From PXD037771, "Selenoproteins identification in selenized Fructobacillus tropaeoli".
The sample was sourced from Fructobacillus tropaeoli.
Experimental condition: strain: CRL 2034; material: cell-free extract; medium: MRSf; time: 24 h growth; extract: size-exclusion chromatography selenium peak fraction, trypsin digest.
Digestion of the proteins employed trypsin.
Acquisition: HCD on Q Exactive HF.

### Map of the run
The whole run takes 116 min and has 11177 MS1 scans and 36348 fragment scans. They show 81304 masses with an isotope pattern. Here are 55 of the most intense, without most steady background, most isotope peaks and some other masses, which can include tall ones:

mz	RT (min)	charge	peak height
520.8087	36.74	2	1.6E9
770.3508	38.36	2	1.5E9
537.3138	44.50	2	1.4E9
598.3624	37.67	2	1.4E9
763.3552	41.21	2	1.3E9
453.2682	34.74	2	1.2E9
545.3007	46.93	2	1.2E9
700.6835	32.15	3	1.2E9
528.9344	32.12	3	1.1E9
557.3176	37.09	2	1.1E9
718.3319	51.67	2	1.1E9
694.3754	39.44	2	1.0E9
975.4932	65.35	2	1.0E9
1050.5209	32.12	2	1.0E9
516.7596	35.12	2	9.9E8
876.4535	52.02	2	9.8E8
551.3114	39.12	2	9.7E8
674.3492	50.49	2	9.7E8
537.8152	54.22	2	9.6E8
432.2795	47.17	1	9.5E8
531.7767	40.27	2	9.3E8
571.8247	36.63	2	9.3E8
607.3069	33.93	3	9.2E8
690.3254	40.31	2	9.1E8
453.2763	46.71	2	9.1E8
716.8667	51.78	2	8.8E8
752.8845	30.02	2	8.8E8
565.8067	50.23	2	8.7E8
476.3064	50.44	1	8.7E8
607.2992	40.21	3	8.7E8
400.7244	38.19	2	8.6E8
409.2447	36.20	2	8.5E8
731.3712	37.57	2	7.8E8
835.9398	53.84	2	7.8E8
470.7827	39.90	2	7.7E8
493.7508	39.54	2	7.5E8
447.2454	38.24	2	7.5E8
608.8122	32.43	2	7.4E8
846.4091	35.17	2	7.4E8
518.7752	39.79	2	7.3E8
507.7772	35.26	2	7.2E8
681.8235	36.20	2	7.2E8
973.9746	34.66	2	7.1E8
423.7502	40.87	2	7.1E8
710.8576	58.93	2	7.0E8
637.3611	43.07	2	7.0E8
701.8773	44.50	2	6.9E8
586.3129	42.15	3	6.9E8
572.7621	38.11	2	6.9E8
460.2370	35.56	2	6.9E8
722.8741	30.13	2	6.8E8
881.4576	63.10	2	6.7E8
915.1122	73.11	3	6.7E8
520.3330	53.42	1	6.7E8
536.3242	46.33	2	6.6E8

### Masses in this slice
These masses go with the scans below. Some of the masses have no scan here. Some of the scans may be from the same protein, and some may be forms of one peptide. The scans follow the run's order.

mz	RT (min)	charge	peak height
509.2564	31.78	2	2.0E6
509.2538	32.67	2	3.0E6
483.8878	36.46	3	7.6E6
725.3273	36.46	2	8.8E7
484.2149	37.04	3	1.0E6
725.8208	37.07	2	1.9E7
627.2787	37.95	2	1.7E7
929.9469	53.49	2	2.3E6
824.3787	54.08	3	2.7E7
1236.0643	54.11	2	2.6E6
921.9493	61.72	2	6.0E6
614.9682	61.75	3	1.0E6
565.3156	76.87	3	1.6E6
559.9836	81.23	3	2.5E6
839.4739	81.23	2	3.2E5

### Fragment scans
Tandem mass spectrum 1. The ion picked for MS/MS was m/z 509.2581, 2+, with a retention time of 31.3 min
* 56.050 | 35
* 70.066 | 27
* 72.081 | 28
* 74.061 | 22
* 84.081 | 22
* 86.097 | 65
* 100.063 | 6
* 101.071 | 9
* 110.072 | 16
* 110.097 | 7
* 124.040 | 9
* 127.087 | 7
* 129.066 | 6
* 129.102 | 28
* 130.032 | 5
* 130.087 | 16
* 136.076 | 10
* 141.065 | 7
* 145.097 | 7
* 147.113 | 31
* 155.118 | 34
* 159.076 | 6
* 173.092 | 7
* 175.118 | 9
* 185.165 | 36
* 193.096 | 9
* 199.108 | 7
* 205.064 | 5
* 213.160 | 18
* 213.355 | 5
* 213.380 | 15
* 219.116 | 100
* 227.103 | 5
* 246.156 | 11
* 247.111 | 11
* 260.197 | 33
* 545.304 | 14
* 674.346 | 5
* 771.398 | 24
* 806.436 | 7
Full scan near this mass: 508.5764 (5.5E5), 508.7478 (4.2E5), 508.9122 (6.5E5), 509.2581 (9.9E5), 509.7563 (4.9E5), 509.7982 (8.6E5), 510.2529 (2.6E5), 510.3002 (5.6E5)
Proposed sequence: M(+15.99)VPEGIEAR (good)
Peak assignments: y1+ 175.118, y2+ 246.156, y5+ 545.304, y6+ 674.346, y7+ 771.398, b2+ 247.111, a2+ 219.116, int PE-CO 199.108, int PE 227.103, Imm-P 70.066, Imm-V 72.081, Imm-L/I 86.097

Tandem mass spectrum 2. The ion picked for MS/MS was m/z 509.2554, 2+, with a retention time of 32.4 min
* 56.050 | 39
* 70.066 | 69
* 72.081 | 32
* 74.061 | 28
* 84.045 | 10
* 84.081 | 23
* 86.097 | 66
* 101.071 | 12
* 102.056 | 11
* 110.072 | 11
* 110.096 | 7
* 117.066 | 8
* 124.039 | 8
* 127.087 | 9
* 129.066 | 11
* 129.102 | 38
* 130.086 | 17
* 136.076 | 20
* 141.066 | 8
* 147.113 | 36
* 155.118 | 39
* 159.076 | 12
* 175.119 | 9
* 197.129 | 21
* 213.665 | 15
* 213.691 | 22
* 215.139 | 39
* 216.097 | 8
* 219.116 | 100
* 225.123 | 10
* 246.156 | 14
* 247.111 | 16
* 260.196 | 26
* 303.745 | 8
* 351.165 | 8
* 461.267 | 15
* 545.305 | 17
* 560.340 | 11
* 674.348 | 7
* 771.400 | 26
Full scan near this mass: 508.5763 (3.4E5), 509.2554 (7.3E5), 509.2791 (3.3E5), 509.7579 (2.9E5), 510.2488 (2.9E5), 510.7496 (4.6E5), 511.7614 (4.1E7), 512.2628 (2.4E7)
The same precursor as scan 1. Shared peaks include scan 1's b2+, y1+, y2+, y5+, y6+ and y7+.
Proposed sequence: M(+15.99)VPEGIEAR (firm)
Peak assignments: y1+ 175.119, y2+ 246.156, y5+ 545.305, y6+ 674.348, y7+ 771.400, b2+ 247.111, a2+ 219.116, int VP 197.129, Imm-P 70.066, Imm-V 72.081, Imm-E-H2O 84.045, Imm-L/I 86.097, Imm-E 102.056

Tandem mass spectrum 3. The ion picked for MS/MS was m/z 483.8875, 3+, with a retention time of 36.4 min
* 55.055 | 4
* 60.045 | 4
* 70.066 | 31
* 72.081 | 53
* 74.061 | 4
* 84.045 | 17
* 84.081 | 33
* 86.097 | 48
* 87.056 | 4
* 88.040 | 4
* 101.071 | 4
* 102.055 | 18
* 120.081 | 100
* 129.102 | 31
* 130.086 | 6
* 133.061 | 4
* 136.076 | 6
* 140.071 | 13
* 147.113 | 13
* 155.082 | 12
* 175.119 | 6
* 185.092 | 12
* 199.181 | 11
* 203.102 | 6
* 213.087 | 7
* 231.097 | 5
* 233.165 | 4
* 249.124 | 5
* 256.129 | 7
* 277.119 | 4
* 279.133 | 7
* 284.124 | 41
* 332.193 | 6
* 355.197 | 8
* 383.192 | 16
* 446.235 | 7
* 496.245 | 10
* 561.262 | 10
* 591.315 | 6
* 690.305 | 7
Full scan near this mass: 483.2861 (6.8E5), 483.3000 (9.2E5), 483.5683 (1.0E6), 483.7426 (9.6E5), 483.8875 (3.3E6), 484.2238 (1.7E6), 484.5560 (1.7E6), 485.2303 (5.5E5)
Proposed sequence: ETPGEVFEDNGQK (firm)
Peak assignments: y1+ 147.113, y1++ 74.061, y3+ 332.193, y4+ 446.235, y5+ 561.262, y6+ 690.305, b2+ 231.097, y1-H2O+ 129.102, y1-NH3+ 130.086, b2-H2O+ 213.087, a1+ 102.055, a2+ 203.102, int PG 155.082, int FE-CO 249.124, int TPG 256.129, int FE 277.119, int PGE 284.124, int PGEV 383.192, Imm-P 70.066, Imm-V 72.081, Imm-E-H2O 84.045, Imm-K-NH3 84.081, Imm-N 87.056, Imm-D 88.040, Imm-Q 101.071, Imm-F 120.081

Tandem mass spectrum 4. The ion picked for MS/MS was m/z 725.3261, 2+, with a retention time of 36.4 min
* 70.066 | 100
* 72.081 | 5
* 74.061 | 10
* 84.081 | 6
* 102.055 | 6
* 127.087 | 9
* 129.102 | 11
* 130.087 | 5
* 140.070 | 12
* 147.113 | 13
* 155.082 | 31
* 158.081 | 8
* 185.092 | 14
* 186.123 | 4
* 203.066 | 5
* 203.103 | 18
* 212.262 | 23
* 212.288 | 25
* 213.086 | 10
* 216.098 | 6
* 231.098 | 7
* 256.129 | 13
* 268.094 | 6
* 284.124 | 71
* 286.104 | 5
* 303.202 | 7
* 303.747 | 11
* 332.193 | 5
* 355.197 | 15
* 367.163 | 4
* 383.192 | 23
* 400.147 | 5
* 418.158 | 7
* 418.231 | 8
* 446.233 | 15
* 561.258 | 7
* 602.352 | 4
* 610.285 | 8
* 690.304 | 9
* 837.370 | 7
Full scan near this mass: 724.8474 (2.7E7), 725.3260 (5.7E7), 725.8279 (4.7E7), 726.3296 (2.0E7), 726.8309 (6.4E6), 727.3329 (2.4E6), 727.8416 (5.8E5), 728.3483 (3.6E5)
The same neutral mass as scan 3, in a different charge state and at about the same time. Recurring here: that scan's b2+, y1+, y3+, y4+, y5+ and y6+.
Proposed sequence: ETPGEVFEDNGQK (firm)
Peak assignments: y1+ 147.113, y3+ 332.193, y4+ 446.233, y5+ 561.258, y6+ 690.304, y7+ 837.370, y11++ 610.285, b2+ 231.098, y1-H2O+ 129.102, y1-NH3+ 130.087, b2-H2O+ 213.086, b4-H2O+ 367.163, a1+ 102.055, a2+ 203.103, int TPG 256.129, int PGE 284.124, int PGEV 383.192, Imm-P 70.066, Imm-V 72.081, Imm-T 74.061, Imm-K-NH3 84.081

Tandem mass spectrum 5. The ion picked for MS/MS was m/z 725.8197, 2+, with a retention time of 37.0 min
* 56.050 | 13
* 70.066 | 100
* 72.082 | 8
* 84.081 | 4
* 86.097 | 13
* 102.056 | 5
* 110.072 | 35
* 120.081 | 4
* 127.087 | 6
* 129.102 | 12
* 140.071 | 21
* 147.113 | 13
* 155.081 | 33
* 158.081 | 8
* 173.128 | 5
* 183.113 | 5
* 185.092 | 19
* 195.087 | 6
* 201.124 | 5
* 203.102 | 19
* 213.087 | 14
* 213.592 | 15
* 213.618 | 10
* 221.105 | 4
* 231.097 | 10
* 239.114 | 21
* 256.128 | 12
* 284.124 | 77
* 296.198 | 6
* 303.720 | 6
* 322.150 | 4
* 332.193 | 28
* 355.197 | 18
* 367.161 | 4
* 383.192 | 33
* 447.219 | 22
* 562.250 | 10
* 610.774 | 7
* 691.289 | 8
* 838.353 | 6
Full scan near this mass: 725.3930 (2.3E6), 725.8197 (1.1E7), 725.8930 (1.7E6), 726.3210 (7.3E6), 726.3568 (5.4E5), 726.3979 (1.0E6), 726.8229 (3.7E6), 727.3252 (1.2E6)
Compared with scan 3, this peptide measures about 0.98 Da heavier. Recurring here: that scan's b2+, y1+ and y3+. Moved by the same mass: that scan's y4+ to 447.219, y5+ to 562.250, y6+ to 691.289.
Proposed sequence: ETPGEVFEDN(+0.98)GQK (firm)
Peak assignments: y1+ 147.113, y3+ 332.193, y4+ 447.219, y5+ 562.250, y6+ 691.289, y7+ 838.353, y11++ 610.774, b2+ 231.097, y1-H2O+ 129.102, b2-H2O+ 213.087, b4-H2O+ 367.161, a1+ 102.056, a2+ 203.102, int TPG 256.128, int PGE 284.124, int PGEV 383.192, Imm-P 70.066, Imm-V 72.082, Imm-K-NH3 84.081, Imm-F 120.081

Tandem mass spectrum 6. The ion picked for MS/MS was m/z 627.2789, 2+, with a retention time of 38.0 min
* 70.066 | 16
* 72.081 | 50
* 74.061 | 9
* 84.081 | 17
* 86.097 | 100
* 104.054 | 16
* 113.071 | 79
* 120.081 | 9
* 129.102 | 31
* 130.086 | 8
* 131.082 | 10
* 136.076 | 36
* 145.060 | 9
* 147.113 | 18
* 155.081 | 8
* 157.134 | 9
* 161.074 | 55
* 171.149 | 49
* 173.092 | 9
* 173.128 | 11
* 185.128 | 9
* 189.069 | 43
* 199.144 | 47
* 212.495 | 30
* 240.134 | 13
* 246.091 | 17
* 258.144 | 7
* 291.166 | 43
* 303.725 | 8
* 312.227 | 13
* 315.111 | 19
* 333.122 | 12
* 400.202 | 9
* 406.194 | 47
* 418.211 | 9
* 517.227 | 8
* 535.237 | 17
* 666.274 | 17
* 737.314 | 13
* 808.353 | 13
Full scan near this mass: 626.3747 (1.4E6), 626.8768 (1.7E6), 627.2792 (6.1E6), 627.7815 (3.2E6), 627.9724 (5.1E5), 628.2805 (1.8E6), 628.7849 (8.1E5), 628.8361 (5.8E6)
Proposed sequence: GMGSIAAMEN(+0.98)GSK (firm)
Peak assignments: y1+ 147.113, y3+ 291.166, y4+ 406.194, y5+ 535.237, y6+ 666.274, y7+ 737.314, y8+ 808.353, b2+ 189.069, b3+ 246.091, b4+ 333.122, y1-H2O+ 129.102, y1-NH3+ 130.086, y5-H2O+ 517.227, b4-H2O+ 315.111, a2+ 161.074, int GS 145.060, int IA-CO 157.134, int IA 185.128, int GSI-H2O 240.134, int GSI 258.144, Imm-K-NH3 84.081, Imm-L/I 86.097, Imm-M 104.054

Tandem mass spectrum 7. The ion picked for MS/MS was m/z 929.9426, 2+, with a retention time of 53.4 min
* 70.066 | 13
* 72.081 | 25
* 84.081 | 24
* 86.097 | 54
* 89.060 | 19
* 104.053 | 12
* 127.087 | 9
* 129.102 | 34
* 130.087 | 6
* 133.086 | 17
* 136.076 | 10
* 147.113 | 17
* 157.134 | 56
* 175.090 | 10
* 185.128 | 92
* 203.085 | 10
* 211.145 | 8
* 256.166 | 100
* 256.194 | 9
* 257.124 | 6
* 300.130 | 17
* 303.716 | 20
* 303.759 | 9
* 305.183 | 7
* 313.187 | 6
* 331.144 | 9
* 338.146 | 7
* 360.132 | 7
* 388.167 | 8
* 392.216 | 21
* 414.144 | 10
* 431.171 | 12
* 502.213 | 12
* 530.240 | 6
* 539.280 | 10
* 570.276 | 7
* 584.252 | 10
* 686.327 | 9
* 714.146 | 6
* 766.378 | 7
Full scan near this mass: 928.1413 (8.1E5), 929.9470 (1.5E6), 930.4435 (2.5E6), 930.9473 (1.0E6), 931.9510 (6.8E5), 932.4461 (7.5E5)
Proposed sequence: AIAMGGNAVM(+15.99)LGSMFSGTK (good)
Peak assignments: y1+ 147.113, y3+ 305.183, y4+ 392.216, y5+ 539.280, b2+ 185.128, b3+ 256.166, b8+ 686.327, y1-H2O+ 129.102, y1-NH3+ 130.087, a2+ 157.134, int AM-CO 175.090, int AM 203.085, int GGNA 300.130, int MGGN 360.132, Imm-V 72.081, Imm-K-NH3 84.081, Imm-L/I 86.097, Imm-M 104.053

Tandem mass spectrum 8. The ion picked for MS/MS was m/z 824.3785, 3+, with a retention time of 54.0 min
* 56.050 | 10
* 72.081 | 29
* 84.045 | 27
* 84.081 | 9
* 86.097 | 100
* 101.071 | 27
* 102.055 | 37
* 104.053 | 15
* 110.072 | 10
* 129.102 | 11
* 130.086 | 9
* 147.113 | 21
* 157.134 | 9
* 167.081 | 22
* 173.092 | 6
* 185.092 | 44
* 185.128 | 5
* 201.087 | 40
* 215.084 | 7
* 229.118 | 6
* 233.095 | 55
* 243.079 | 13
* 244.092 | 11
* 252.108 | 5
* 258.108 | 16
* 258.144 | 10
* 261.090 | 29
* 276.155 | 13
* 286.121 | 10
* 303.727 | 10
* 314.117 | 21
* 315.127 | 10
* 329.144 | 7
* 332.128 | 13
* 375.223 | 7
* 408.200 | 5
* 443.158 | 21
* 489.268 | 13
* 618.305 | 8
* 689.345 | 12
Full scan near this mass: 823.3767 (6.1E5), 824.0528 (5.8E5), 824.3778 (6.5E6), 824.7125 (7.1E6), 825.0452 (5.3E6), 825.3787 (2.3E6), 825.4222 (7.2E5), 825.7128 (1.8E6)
Proposed sequence: EMAEMGVHNVQEAIDQAENVEK (good)
Peak assignments: y1+ 147.113, y2+ 276.155, y3+ 375.223, y4+ 489.268, y5+ 618.305, y6+ 689.345, b2+ 261.090, b3+ 332.128, y1-H2O+ 129.102, y1-NH3+ 130.086, y2-H2O+ 258.144, b2-H2O+ 243.079, b3-H2O+ 314.117, b4-H2O+ 443.158, a1+ 102.055, a2+ 233.095, int AI-CO 157.134, int AE-CO 173.092, int AI 185.128, int AE 201.087, int ID 229.118, int DQ 244.092, int HN 252.108, int QE 258.108, int DQA 315.127, int QEA 329.144, int GVHN 408.200, Imm-V 72.081, Imm-E-H2O 84.045, Imm-K-NH3 84.081, Imm-L/I 86.097, Imm-Q 101.071, Imm-M 104.053, Imm-H 110.072

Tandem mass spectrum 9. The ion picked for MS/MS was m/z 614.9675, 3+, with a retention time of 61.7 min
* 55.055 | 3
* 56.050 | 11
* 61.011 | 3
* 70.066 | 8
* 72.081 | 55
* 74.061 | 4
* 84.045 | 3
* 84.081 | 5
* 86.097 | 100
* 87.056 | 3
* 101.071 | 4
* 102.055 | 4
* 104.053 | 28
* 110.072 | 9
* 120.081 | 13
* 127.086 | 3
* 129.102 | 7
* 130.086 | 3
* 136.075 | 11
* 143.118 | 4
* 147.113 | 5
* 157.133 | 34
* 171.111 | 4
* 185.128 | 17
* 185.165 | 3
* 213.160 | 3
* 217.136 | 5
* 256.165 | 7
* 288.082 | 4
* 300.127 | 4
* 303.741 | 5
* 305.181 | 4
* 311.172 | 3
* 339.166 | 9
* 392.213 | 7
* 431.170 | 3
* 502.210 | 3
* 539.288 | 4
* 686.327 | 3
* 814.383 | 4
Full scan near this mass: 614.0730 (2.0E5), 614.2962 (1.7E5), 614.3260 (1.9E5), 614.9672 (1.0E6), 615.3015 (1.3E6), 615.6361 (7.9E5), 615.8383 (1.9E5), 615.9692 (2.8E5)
Relative to scan 7, this peptide measures about 15.99 Da lighter. The peaks in common include that scan's b2+, b3+, b8+, y1+, y3+, y4+ and y5+.
Proposed sequence: AIAMGGNAVMLGSMFSGTK (good)
Peak assignments: y1+ 147.113, y1++ 74.061, y3+ 305.181, y4+ 392.213, y5+ 539.288, y8+ 814.383, b2+ 185.128, b3+ 256.165, b8+ 686.327, y1-H2O+ 129.102, y1-NH3+ 130.086, a2+ 157.133, int AV-CO 143.118, int AV 171.111, Imm-V 72.081, Imm-K-NH3 84.081, Imm-L/I 86.097, Imm-N 87.056, Imm-M 104.053, Imm-F 120.081

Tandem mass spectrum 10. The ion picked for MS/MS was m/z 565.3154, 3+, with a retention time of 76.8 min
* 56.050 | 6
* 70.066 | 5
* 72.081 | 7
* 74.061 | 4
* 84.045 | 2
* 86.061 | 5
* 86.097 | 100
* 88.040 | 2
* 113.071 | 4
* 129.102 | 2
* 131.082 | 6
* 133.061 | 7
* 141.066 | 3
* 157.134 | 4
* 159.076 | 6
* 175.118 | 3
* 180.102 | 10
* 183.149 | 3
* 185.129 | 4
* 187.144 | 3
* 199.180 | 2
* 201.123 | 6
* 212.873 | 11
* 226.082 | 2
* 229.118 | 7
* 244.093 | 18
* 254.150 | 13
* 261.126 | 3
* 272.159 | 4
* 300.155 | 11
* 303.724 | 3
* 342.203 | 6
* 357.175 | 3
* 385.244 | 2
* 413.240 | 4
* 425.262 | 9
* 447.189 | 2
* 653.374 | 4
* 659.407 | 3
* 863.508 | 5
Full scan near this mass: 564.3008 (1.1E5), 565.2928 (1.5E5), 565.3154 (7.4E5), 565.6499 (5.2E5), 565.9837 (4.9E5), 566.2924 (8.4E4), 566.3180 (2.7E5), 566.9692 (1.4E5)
Proposed sequence: GTLADILM(+15.99)PILDHLR (good)
Peak assignments: y1+ 175.118, y3+ 425.262, y5+ 653.374, y7+ 863.508, b2+ 159.076, b3+ 272.159, b2-H2O+ 141.066, b3-H2O+ 254.150, a2+ 131.082, int LA-CO 157.134, int LA 185.129, int DI-CO 201.123, int DI 229.118, int LM(+15.99) 261.126, int LAD 300.155, int DIL 342.203, int LADI 413.240, Imm-P 70.066, Imm-T 74.061, Imm-L/I 86.097, Imm-D 88.040

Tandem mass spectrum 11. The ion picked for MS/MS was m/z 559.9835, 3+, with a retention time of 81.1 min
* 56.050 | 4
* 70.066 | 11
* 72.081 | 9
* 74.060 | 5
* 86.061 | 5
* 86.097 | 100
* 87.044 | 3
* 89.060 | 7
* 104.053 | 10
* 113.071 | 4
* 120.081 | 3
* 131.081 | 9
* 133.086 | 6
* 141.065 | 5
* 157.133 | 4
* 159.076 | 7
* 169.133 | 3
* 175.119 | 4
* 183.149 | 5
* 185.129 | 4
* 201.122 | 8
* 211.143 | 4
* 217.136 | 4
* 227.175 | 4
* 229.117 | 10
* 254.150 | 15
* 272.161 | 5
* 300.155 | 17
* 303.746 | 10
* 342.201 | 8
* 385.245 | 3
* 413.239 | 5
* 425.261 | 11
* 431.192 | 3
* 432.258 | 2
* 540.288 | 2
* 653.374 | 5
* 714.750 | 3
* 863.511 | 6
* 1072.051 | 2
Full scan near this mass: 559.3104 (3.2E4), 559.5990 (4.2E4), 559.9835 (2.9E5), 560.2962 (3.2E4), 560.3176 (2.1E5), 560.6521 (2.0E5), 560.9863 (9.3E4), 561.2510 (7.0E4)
Relative to scan 10, this peptide measures about 16.00 Da lighter. The peaks in common include that scan's b2+, b3+, y1+, y3+, y5+ and y7+.
Proposed sequence: GTLADILMPILDHLR (firm)
Peak assignments: y1+ 175.119, y3+ 425.261, y4+ 540.288, y5+ 653.374, y7+ 863.511, y7++ 432.258, b2+ 159.076, b3+ 272.161, b2-H2O+ 141.065, b3-H2O+ 254.150, a2+ 131.081, int LA-CO 157.133, int PI-CO 183.149, int LA 185.129, int DI-CO 201.122, int PI 211.143, int IL 227.175, int DI 229.117, int LAD 300.155, int DIL 342.201, int LADI 413.239, Imm-P 70.066, Imm-T 74.060, Imm-L/I 86.097, Imm-M 104.053

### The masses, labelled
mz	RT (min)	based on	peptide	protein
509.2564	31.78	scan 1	M(+15.99)VPEGIEAR	Inosine 5'-monophosphate dehydrogenase (A0A3F3H032)
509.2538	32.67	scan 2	M(+15.99)VPEGIEAR	Inosine 5'-monophosphate dehydrogenase (A0A3F3H032)
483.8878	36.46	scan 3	ETPGEVFEDNGQK	Inosine 5'-monophosphate dehydrogenase (A0A3F3H032)
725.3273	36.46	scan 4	ETPGEVFEDNGQK	Inosine 5'-monophosphate dehydrogenase (A0A3F3H032)
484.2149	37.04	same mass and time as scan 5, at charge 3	ETPGEVFEDN(+0.98)GQK	Inosine 5'-monophosphate dehydrogenase (A0A3F3H032)
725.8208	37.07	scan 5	ETPGEVFEDN(+0.98)GQK	Inosine 5'-monophosphate dehydrogenase (A0A3F3H032)
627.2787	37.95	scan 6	GMGSIAAMEN(+0.98)GSK	Inosine 5'-monophosphate dehydrogenase (A0A3F3H032)
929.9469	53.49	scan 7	AIAMGGNAVM(+15.99)LGSMFSGTK	Inosine 5'-monophosphate dehydrogenase (A0A3F3H032)
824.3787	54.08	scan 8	EMAEMGVHNVQEAIDQAENVEK	Inosine 5'-monophosphate dehydrogenase (A0A3F3H032)
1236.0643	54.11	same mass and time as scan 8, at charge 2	EMAEMGVHNVQEAIDQAENVEK	Inosine 5'-monophosphate dehydrogenase (A0A3F3H032)
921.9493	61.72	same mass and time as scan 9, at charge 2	AIAMGGNAVMLGSMFSGTK	Inosine 5'-monophosphate dehydrogenase (A0A3F3H032)
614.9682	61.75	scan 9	AIAMGGNAVMLGSMFSGTK	Inosine 5'-monophosphate dehydrogenase (A0A3F3H032)
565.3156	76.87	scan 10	GTLADILM(+15.99)PILDHLR	Inosine 5'-monophosphate dehydrogenase (A0A3F3H032)
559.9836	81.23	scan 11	GTLADILMPILDHLR	Inosine 5'-monophosphate dehydrogenase (A0A3F3H032)
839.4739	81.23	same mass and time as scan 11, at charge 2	GTLADILMPILDHLR	Inosine 5'-monophosphate dehydrogenase (A0A3F3H032)

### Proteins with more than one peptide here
- Scans 1, 2, 3, 4, 5, 6, 7, 8, 9, 10 and 11: 6 peptides of Inosine 5'-monophosphate dehydrogenase (FTRO_0021870, A0A3F3H032). These scans cover residues 246-277, 283-295, 309-317, 322-336 and 338-359 of its 370 residues.